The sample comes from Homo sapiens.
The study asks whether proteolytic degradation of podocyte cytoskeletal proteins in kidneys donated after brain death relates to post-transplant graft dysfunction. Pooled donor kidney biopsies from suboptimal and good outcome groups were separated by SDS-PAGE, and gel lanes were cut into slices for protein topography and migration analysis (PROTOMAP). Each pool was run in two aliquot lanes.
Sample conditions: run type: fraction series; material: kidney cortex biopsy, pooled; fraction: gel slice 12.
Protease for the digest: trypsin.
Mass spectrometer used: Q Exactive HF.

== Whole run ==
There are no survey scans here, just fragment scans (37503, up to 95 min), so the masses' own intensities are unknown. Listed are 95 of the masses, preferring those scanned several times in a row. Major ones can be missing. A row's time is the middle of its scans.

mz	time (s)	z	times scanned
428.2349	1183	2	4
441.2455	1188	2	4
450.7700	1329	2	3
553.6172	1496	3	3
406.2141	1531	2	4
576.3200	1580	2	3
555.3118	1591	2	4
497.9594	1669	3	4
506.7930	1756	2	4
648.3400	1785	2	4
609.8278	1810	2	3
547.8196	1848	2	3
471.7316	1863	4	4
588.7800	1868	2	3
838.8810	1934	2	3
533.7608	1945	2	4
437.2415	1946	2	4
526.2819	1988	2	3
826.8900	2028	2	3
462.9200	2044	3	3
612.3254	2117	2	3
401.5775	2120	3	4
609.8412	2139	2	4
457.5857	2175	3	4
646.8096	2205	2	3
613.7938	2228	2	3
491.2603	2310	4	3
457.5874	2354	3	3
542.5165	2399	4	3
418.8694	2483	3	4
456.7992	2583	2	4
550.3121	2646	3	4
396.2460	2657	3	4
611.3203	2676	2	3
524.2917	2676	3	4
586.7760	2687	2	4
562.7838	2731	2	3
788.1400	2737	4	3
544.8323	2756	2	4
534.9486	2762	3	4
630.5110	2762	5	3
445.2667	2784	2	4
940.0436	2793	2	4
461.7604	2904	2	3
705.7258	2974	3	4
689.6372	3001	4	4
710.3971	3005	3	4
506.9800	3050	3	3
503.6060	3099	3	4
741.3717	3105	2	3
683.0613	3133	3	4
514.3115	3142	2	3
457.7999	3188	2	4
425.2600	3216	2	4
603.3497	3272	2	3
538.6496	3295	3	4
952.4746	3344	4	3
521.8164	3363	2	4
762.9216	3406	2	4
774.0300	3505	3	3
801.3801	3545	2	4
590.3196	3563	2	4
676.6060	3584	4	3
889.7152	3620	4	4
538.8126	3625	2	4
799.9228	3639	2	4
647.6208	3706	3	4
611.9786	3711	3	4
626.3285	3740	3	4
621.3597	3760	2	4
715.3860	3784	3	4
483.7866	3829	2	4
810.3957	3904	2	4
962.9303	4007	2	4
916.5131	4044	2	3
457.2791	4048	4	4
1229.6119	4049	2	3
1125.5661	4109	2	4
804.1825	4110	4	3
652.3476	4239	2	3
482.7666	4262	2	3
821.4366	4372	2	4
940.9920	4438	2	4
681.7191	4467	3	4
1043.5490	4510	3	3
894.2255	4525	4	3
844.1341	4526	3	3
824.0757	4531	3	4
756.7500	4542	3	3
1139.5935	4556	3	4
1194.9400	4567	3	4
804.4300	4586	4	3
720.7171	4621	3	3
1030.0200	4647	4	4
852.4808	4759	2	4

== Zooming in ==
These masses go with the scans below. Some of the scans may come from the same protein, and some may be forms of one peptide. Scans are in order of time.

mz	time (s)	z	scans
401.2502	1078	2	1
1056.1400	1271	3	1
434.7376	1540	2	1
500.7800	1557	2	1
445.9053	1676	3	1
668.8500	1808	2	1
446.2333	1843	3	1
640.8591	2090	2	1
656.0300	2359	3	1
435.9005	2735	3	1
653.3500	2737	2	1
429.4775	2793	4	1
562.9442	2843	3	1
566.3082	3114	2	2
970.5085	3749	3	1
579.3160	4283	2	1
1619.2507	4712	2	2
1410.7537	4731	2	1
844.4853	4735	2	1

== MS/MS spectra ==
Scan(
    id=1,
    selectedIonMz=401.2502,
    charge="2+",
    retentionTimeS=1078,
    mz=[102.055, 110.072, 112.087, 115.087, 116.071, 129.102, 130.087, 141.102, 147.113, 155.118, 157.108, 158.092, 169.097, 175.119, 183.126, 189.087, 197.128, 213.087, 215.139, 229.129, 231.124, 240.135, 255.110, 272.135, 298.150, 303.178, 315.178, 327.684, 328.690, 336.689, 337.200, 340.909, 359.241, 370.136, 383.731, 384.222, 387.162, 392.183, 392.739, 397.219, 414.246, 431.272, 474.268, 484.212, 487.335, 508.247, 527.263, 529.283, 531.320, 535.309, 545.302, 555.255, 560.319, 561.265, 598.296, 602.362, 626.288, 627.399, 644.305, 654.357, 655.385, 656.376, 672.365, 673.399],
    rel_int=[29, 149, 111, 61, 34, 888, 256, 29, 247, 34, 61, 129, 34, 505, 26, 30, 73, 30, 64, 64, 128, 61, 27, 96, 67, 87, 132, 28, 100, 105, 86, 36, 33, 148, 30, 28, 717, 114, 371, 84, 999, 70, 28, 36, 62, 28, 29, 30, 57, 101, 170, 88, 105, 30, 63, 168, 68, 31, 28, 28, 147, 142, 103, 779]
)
Fragment matches:
y1 +K	147.113
y4 +RLA	487.335
y5 +D	602.362
y6 +A	673.399
y6²⁺	337.200
b6	655.385
y1-H2O	129.102
y1-NH3	130.087
y6-NH3	656.376
y6-NH3²⁺	328.690
precursor-NH3²⁺	392.739
imm. R-NH3	112.087
Top hit: KADRLAK, 95%

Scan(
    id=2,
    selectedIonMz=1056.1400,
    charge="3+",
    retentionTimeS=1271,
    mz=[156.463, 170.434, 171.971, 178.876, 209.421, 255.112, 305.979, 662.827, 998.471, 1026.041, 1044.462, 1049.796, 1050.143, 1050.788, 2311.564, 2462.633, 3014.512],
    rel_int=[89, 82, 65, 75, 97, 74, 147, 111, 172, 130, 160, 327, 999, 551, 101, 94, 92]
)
Fragment matches: nothing assigned
Top hit: no confident match

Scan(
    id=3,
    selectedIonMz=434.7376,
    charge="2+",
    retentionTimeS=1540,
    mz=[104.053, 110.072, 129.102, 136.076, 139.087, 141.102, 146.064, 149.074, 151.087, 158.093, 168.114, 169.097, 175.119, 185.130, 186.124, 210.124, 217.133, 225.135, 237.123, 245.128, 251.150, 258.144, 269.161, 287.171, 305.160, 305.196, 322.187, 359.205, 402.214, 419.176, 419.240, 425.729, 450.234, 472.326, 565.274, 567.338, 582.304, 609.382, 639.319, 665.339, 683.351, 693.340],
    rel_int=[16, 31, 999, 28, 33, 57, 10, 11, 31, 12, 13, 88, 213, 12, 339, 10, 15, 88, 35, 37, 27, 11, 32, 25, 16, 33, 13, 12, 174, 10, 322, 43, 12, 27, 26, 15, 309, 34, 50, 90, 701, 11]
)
Fragment matches:
y1 +R	175.119
y2 +F	322.187
y3 +P	419.240
y4 +Y	582.304
y5 +T	683.351
b2 +GK	186.124
b3 +T	287.171
b4 +Y	450.234
y1-NH3	158.093
y2-NH3	305.160
y3-NH3	402.214
y4-NH3	565.274
y5-H2O	665.339
b2-H2O	168.114
b2-NH3	169.097
b3-H2O	269.161
precursor-H2O²⁺	425.729
PF-CO internal	217.133
PF internal	245.128
imm. Y	136.076
Top hit: GKTYPFR, 99%

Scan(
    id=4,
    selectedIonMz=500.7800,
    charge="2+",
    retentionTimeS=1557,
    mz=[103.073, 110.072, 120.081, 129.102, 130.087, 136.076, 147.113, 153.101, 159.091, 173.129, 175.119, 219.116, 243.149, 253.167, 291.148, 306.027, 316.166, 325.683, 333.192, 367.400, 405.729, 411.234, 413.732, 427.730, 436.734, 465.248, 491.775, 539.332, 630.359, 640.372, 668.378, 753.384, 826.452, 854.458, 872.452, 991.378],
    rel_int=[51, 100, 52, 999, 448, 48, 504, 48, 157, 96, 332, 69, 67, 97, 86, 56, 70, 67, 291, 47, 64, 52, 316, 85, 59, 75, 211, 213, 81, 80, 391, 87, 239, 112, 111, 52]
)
Fragment matches:
y1 +R	175.119
y3 +AS	333.192
y8	872.452
y8²⁺	436.734
b2 +KN	243.149
b4 +AP	411.234
b5 +K	539.332
b6 +E	668.378
b8 +AS	826.452
b8²⁺	413.732
y3-NH3	316.166
y8-H2O	854.458
y8-H2O²⁺	427.730
b6-H2O²⁺	325.683
precursor-H2O²⁺	491.775
Top hit: KNAPKEASR, 98%

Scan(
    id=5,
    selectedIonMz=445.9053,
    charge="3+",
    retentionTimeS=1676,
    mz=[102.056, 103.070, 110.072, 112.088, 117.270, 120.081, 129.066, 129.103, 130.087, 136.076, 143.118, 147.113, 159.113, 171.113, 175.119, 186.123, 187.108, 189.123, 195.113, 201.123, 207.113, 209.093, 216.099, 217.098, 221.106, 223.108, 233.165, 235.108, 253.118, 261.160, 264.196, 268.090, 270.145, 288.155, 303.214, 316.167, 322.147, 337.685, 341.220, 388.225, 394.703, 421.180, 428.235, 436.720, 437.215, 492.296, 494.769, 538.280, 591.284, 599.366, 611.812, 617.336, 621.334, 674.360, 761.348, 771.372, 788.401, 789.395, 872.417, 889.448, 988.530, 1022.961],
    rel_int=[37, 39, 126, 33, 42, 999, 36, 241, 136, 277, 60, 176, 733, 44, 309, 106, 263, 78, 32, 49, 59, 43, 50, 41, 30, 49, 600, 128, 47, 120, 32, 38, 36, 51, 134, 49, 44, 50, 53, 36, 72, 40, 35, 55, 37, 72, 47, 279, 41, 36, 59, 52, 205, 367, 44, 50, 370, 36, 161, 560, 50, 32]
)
Fragment matches:
y1 +K	147.113
y2 +R	303.214
y5 +GQE	617.336
y6 +G	674.360
y6²⁺	337.685
y7 +N	788.401
y7²⁺	394.703
y8 +T	889.448
y10²⁺ +SV	538.280
y11²⁺ +F	611.812
b2 +IF	261.160
y1-H2O	129.103
y1-NH3	130.087
y7-NH3	771.372
y8-NH3	872.417
y8-NH3²⁺	436.720
a2	233.165
SV-CO internal	159.113
SV internal	187.108
VT internal	201.123
FS-CO internal	207.113
TN internal	216.099
FS-H2O internal	217.098
FS internal	235.108
SVT-H2O internal	270.145
SVT internal	288.155
imm. E	102.056
imm. R-NH3	112.088
imm. F	120.081
Top hit: IFSVTNGGQERK, 99%

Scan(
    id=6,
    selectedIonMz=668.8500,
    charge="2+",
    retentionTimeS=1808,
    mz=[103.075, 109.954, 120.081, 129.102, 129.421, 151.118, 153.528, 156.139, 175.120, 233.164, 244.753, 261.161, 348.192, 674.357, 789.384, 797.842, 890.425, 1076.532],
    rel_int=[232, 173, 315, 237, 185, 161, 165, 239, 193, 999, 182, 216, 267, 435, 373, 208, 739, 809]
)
Relative to scan 5, the neutral mass is about 0.99 Da heavier. The peaks in common include scan 5's b2 and y6. Moved by the same mass: that scan's y7 to 789.384, y8 to 890.425.
Fragment matches:
y6	674.357
y7 +N[+0.9840]	789.384
y8 +T	890.425
y10 +SV	1076.532
b2 +IF	261.161
b3 +S	348.192
y1-H2O	129.102
a2	233.164
imm. F	120.081
Top hit: IFSVTN[+0.9840]GGQERK, 90%

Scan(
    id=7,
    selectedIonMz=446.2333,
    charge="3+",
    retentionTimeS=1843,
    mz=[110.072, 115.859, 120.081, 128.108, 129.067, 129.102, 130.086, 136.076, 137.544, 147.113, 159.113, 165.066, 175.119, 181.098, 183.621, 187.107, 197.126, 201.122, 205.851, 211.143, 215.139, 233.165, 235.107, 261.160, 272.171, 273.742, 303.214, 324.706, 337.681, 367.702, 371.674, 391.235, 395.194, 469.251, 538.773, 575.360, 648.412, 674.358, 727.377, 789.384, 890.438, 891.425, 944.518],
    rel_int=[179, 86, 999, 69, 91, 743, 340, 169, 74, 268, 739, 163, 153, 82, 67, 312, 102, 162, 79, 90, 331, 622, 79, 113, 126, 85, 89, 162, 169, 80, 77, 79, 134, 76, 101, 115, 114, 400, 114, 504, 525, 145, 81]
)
Same neutral mass as scan 6, at another charge. Shared peaks include scan 6's b2, y6, y7 and y8.
Fragment matches:
y1 +K	147.113
y2 +R	303.214
y6	674.358
y6²⁺	337.681
y7 +N[+0.9840]	789.384
y7²⁺	395.194
y8 +T	890.438
y10²⁺ +SV	538.773
b2 +IF	261.160
y1-H2O	129.102
y1-NH3	130.086
a2	233.165
SV-CO internal	159.113
SV internal	187.107
VT internal	201.122
FS internal	235.107
imm. F	120.081
Top hit: IFSVTN[+0.9840]GGQERK, 99%

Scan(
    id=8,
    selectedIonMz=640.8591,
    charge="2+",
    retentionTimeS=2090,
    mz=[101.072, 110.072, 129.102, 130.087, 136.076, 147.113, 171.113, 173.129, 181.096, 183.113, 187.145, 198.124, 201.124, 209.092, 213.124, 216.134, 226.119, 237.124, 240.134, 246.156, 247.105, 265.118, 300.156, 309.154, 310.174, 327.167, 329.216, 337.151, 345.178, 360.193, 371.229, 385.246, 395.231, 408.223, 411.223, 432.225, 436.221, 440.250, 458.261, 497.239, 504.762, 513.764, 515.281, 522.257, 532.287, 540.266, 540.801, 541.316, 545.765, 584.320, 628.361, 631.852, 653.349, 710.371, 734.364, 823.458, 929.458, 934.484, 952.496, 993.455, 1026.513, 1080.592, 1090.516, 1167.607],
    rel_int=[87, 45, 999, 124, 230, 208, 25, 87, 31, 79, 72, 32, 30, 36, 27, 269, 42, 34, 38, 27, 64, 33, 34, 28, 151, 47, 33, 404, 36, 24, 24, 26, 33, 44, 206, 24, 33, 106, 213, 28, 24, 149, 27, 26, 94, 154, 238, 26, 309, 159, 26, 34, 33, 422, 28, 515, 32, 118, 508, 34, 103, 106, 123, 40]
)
Fragment matches:
y1 +K	147.113
y2 +Y	310.174
y3 +T	411.223
y4 +E	540.266
y5 +I	653.349
y6 +G	710.371
y7 +L	823.458
y8 +E	952.496
y9 +K	1080.592
y9²⁺	540.801
y10²⁺ +S	584.320
b2 +LS	201.124
b3 +K	329.216
b4 +E	458.261
b6 +LG	628.361
b7²⁺ +I	371.229
y1-H2O	129.102
y1-NH3	130.087
y4-H2O	522.257
y8-H2O	934.484
y9-NH3²⁺	532.287
b2-H2O	183.113
b4-H2O	440.250
a2	173.129
precursor-H2O²⁺	631.852
LG internal	171.113
SK-H2O internal	198.124
SK internal	216.134
TY-CO internal	237.124
TY-H2O internal	247.105
TY internal	265.118
ELG internal	300.156
SKE-H2O internal	327.167
SKE internal	345.178
imm. Y	136.076
Top hit: LSKELGIETYK, 99%

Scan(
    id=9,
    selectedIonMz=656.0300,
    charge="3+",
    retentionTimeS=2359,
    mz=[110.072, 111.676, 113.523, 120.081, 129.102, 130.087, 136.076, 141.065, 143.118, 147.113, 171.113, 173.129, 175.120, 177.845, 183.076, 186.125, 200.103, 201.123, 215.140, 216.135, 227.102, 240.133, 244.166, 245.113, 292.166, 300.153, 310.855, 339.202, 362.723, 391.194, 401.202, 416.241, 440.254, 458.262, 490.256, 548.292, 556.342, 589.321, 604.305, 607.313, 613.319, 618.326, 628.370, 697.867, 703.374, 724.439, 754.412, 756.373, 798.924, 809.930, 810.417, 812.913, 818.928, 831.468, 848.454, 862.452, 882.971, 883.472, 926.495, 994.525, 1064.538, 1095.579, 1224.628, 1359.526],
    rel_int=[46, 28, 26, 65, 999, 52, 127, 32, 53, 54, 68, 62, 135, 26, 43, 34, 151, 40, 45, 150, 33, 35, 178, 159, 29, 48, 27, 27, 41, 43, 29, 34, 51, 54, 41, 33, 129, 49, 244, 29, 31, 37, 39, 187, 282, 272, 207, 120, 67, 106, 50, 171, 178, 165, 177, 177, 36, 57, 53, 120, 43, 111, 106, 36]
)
Fragment matches:
y1 +R	175.120
y3 +SE	391.194
y4 +V	490.256
y5 +N	604.305
y6 +V	703.374
y7 +K	831.468
y7²⁺	416.241
y8 +Y	994.525
y9 +T	1095.579
y9²⁺	548.292
y10 +E	1224.628
y12²⁺ +GI	697.867
y13²⁺ +L	754.412
y14²⁺ +E	818.928
y15²⁺ +K	882.971
y16²⁺ +S	926.495
b2 +LS	201.123
b4 +KE	458.262
b6 +LG	628.370
y14-H2O²⁺	809.930
y14-NH3²⁺	810.417
b4-H2O	440.254
a2	173.129
ELG internal	300.153
GIET internal	401.202
imm. Y	136.076
y15²⁺ M+1	883.472
Top hit: LSKELGIETYKVNVSER via the M+1 peak, 99%

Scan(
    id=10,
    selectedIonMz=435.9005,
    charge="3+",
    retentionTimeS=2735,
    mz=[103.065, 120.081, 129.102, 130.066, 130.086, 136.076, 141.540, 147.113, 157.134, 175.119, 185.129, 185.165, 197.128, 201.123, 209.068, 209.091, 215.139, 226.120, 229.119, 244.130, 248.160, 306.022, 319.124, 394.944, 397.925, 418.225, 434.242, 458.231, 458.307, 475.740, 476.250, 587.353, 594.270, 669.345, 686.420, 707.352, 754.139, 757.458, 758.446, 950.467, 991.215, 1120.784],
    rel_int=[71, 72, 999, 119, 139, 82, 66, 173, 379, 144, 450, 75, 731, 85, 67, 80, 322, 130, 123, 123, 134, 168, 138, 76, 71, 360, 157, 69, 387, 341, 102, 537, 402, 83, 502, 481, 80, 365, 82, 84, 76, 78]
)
Fragment matches:
y1 +K	147.113
y2 +T	248.160
y3 +W	434.242
y4 +C[+57.0215]	594.270
y5 +I	707.352
y6²⁺ +K	418.225
y7 +D	950.467
y7²⁺	475.740
y1-H2O	129.102
y1-NH3	130.086
a2	215.139
Top hit: ELIDKIC[+57.0215]WTK, 99%
Likely also present: LAVEAVLR (2+, m/z 435.77): y1 175.119, b2 185.129, y4 458.307, y5 587.353, y6 686.420, y7 757.458

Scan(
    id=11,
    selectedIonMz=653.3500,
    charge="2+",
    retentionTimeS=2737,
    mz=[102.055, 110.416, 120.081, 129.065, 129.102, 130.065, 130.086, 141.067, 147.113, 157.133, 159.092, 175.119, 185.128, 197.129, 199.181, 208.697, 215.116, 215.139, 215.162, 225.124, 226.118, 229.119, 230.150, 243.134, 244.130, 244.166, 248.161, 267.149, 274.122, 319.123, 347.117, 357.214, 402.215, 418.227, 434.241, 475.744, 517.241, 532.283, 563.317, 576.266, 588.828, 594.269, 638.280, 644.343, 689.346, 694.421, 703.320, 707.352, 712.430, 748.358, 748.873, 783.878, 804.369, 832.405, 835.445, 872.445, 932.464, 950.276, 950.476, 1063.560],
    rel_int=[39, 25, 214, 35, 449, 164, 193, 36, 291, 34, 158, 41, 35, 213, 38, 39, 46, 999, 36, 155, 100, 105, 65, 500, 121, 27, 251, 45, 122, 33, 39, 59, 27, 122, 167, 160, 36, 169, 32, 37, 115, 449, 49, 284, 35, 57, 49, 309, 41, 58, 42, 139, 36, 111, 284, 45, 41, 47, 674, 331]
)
Same neutral mass as scan 10, in a different charge state and at about the same time. Shared peaks include scan 10's y1, y2, y3, y4, y5, y6²⁺, y7 and y7²⁺.
Fragment matches:
y1 +K	147.113
y2 +T	248.161
y3 +W	434.241
y4 +C[+57.0215]	594.269
y5 +I	707.352
y6 +K	835.445
y6²⁺	418.227
y7 +D	950.476
y7²⁺	475.744
y8 +I	1063.560
y8²⁺	532.283
y9²⁺ +L	588.828
b2 +EL	243.134
b6	712.430
b7 +C[+57.0215]	872.445
y1-H2O	129.102
y1-NH3	130.086
y2-H2O	230.150
y4-H2O	576.266
y5-H2O	689.346
y7-H2O	932.464
b2-H2O	225.124
b6-H2O	694.421
a1	102.055
a2	215.139
precursor-H2O²⁺	644.343
ID internal	229.119
DK internal	244.130
IC[+57.0215] internal	274.122
C[+57.0215]W-CO internal	319.123
C[+57.0215]W internal	347.117
IDK internal	357.214
KIC[+57.0215] internal	402.215
DKIC[+57.0215] internal	517.241
imm. W	159.092
Top hit: ELIDKIC[+57.0215]WTK, 99%

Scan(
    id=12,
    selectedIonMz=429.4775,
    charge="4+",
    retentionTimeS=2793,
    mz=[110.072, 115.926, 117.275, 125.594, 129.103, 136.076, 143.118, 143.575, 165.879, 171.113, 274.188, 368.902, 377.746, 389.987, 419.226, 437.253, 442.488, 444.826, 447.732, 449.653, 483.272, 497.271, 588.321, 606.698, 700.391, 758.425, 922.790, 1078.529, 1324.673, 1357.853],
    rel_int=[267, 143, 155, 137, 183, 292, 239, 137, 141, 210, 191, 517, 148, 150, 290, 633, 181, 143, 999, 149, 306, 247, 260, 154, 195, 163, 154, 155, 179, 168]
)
Fragment matches:
y2 +VR	274.188
y3 +Y	437.253
b6	700.391
b7²⁺ +H	419.226
b8²⁺ +G	447.732
b9²⁺ +V	497.271
imm. H	110.072
imm. Y	136.076
Top hit: IRIDAMHGVMGPYVR, 90%

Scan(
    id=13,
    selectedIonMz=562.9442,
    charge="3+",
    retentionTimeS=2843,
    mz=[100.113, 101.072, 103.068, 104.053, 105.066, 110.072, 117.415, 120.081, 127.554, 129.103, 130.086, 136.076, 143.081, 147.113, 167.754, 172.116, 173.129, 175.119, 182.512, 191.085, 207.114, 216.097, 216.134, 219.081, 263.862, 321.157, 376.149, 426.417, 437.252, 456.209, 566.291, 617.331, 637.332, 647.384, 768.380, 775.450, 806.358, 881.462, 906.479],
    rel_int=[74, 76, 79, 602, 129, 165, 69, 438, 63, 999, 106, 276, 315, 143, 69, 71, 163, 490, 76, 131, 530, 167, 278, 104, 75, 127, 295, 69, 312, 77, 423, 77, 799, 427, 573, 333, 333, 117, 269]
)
Fragment matches:
y1 +R	175.119
y3 +VY	437.252
y4 +E	566.291
y5 +A	637.332
y6 +M	768.380
y7 +I	881.462
b2 +SQ	216.097
b7	806.358
y2-NH3	321.157
b4-H2O²⁺	207.114
SK internal	216.134
PYD internal	376.149
imm. Q	101.072
imm. M	104.053
imm. Y	136.076
Top hit: SQSKPYDIMAEVYR, 99%

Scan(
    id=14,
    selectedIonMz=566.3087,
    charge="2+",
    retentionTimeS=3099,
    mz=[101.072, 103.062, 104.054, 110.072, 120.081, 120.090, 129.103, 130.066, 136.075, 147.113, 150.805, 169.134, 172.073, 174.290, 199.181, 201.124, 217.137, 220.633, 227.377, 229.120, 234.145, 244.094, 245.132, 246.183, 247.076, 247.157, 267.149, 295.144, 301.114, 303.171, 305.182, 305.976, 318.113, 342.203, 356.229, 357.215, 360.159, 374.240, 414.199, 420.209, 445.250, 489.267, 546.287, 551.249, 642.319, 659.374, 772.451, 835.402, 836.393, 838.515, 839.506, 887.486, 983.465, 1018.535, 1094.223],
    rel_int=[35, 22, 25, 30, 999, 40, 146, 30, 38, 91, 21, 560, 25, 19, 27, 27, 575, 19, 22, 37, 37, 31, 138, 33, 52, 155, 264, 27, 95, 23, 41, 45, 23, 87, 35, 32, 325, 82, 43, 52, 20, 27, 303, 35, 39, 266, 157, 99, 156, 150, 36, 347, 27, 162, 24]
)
Fragment matches:
y1 +K	147.113
y2 +V	246.183
y3 +Q	374.240
y4 +D	489.267
y5 +G	546.287
y6 +L	659.374
y7 +L	772.451
y8 +D	887.486
y9 +M	1018.535
b2 +IM	245.132
b3 +D	360.159
y1-H2O	129.103
y3-H2O	356.229
y3-NH3	357.215
a2	217.137
DL-CO internal	201.124
DL internal	229.120
DQ internal	244.094
MD internal	247.076
GDQ internal	301.114
DLL internal	342.203
LGDQ internal	414.199
imm. Q	101.072
imm. M	104.054
Top hit: IMDLLGDQVK, 99%
Likely also present: FFGNLMDASK (2+, m/z 565.27): y2 234.145, b2 295.144, y3 305.182, y4 420.209, y5 551.249, y8 835.402

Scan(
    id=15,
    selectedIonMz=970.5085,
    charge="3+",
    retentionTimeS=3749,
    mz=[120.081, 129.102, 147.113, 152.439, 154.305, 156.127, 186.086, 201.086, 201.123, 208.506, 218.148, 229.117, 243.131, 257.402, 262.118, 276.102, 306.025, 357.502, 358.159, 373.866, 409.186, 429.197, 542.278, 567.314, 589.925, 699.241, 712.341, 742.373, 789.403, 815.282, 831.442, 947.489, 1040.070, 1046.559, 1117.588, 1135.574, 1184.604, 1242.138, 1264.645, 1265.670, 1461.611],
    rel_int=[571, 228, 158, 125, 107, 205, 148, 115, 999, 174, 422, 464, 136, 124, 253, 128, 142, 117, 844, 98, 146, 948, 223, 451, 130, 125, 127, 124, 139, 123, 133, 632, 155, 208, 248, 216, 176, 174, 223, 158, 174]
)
Fragment matches:
y1 +K	147.113
y2 +A	218.148
y5 +YSV	567.314
y9	947.489
y10 +V	1046.559
y11 +A	1117.588
y12 +F	1264.645
y15²⁺ +GQQ	789.403
y22²⁺	1184.604
b2 +DL	229.117
b3 +E	358.159
b4 +A	429.197
b5 +L	542.278
y1-H2O	129.102
a2	201.123
GQ internal	186.086
EA internal	201.086
LE internal	243.131
imm. F	120.081
Top hit: DLEALVTDKSFIGQQFAVGSHVYSVAK, 90%

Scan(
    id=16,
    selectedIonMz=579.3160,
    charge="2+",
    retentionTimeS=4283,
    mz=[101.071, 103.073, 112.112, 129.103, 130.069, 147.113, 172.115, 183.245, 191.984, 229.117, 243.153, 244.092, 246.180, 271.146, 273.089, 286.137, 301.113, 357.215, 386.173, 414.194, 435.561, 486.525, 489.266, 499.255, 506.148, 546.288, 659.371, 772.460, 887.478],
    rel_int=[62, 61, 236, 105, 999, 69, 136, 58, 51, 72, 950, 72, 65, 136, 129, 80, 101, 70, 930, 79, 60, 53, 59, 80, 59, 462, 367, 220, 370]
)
Relative to scan 14, this peptide measures about 26.01 Da heavier. Shared peaks include scan 14's y1, y2, y4, y5, y6, y7 and y8. Shifted by that mass: that scan's b2 to 271.146, b3 to 386.173.
Fragment matches:
y1 +K	147.113
y2 +V	246.180
y4 +DQ	489.266
y5 +G	546.288
y6 +L	659.371
y7 +L	772.460
y8 +D	887.478
b2 +[+26.0157]-IM	271.146
b3 +D	386.173
b4 +L	499.255
y1-H2O	129.103
y3-NH3	357.215
a1	112.112
a2	243.153
DL internal	229.117
DQ internal	244.092
LGD internal	286.137
GDQ internal	301.113
LGDQ internal	414.194
imm. Q	101.071
Top hit: [+26.0157]-IMDLLGDQVK, 85% / something unlisted, 15%

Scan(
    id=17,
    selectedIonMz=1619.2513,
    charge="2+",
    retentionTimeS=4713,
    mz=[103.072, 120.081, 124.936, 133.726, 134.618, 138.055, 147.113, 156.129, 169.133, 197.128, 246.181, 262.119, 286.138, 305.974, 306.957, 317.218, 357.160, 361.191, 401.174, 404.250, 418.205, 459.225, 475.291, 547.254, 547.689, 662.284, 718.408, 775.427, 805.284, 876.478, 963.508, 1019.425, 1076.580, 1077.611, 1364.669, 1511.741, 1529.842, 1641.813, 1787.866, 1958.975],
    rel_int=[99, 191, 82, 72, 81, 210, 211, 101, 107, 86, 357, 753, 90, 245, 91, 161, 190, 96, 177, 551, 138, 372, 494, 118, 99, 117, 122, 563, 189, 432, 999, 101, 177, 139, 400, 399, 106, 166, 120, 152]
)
Fragment matches:
y1 +K	147.113
y2 +V	246.181
y3 +A	317.218
y4 +S	404.250
y5 +A	475.291
y8 +GSV	718.408
y9 +G	775.427
y10 +T	876.478
y11 +S	963.508
y12 +L	1076.580
y14 +C[+57.0215]Q	1364.669
y15 +F	1511.741
y17 +FE	1787.866
b2 +FN	262.119
b3 +V	361.191
b4 +G	418.205
b5 +E	547.254
b6 +D	662.284
b4-NH3	401.174
b7-NH3	805.284
PV-CO internal	169.133
PV internal	197.128
VGE internal	286.138
C[+57.0215]PV internal	357.160
PVFD internal	459.225
imm. F	120.081
Top hit: FNVGEDC[+57.0215]PVFDGLFEFC[+57.0215]QLSTGGSVASAVK, 99%

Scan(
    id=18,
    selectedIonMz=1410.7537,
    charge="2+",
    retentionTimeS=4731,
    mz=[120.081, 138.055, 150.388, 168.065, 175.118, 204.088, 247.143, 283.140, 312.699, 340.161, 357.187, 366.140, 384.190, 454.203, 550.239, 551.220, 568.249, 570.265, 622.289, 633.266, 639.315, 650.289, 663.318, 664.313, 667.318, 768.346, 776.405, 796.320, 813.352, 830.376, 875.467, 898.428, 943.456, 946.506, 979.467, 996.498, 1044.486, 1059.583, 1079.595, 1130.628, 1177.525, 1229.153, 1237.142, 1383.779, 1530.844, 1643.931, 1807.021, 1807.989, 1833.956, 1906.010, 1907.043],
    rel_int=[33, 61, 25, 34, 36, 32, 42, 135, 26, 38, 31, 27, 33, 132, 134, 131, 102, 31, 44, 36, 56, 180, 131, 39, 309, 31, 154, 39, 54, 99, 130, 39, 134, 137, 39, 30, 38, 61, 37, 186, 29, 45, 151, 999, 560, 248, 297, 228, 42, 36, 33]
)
Fragment matches:
y1 +R	175.118
y4 +C[+57.0215]NT	550.239
y5 +L	663.318
y6 +I	776.405
y7 +V	875.467
y8 +A	946.506
y9 +L	1059.583
y10 +A	1130.628
y13 +PGV	1383.779
y14 +F	1530.844
y15 +I	1643.931
y16 +Y	1807.021
y23²⁺	1237.142
b2 +VF	247.143
b10-H2O	996.498
PGQ internal	283.140
PGQG internal	340.161
PGQGN internal	454.203
PGQGNN internal	568.249
imm. F	120.081
Top hit: VFTPGQGNNVYIFPGVALAVILC[+57.0215]NTR, 99%

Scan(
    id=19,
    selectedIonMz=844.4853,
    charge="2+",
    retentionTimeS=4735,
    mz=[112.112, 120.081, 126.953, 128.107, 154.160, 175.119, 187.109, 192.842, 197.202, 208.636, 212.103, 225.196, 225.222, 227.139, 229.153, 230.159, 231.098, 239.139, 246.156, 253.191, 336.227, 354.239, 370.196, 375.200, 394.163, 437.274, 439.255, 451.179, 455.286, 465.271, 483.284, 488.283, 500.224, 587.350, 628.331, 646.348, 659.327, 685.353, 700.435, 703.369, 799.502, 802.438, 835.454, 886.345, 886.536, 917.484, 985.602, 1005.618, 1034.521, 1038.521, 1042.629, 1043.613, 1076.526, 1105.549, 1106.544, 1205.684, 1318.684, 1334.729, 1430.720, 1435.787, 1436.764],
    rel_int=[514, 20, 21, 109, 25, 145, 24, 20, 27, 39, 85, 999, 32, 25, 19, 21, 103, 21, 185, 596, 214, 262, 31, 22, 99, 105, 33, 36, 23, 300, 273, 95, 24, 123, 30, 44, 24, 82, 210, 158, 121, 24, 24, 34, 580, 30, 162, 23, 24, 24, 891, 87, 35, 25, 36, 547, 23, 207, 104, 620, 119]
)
Fragment matches:
y1 +R	175.119
y2 +A	246.156
y3 +E	375.200
y4 +L	488.283
y5 +V	587.350
y6 +L	700.435
y7 +V	799.502
y8 +S	886.536
y9 +V	985.602
y10 +G	1042.629
y11 +Y	1205.684
y12 +E	1334.729
y13 +T	1435.787
b2 +[+26.0157]-LL	253.191
b3 +T	354.239
b4 +E	483.284
b5 +Y	646.348
b6 +G	703.369
b7 +V	802.438
b3-H2O	336.227
b4-H2O	465.271
b5-H2O	628.331
b6-H2O	685.353
a1	112.112
a2	225.196
a4	455.286
VS internal	187.109
TE internal	231.098
TEY internal	394.163
Top hit: [+26.0157]-LLTEYGVSVLVLEAR, 75% / something unlisted, 25%

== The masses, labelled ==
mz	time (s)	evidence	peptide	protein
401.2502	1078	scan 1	KADRLAK	MAOA
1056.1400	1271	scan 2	unknown	-
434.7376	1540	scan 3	GKTYPFR	MAOA
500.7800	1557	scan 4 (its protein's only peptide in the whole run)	KNAPKEASR	LLPH (rests on one peptide)
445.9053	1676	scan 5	IFSVTNGGQERK	MAOA
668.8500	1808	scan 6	IFSVTN[+0.9840]GGQERK	MAOA
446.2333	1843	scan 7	IFSVTN[+0.9840]GGQERK	MAOA
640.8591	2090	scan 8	LSKELGIETYK	MAOA
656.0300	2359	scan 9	LSKELGIETYKVNVSER via the M+1 peak	MAOA
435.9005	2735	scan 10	ELIDKIC[+57.0215]WTK	MAOA
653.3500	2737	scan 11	ELIDKIC[+57.0215]WTK	MAOA
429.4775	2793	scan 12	IRIDAMHGVMGPYVR	PGM5
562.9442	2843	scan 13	SQSKPYDIMAEVYR	PRKAA2
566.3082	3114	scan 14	IMDLLGDQVK	MAOA
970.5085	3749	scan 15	DLEALVTDKSFIGQQFAVGSHVYSVAK	PGM5
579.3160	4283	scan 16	[+26.0157]-IMDLLGDQVK	MAOA
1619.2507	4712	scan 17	FNVGEDC[+57.0215]PVFDGLFEFC[+57.0215]QLSTGGSVASAVK	HDAC1
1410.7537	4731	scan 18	VFTPGQGNNVYIFPGVALAVILC[+57.0215]NTR	ME2
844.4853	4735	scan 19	[+26.0157]-LLTEYGVSVLVLEAR (uncertain)	MAOA, if the peptide is right

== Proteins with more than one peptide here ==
- Scans 1, 3, 5, 6, 7, 8, 9, 10, 11, 14 and 16: 7 peptides of Amine oxidase [flavin-containing] A (MAOA, P21397). These scans cover residues 80-96, 103-109, 159-168, 207-218, 230-239 and 357-363 of its 527 residues. Scan 19 may belong here too.
- Scans 12 and 15: 2 peptides of Phosphoglucomutase-like protein 5 (PGM5, Q15124). These scans cover residues 225-239 and 449-475 of its 567 residues.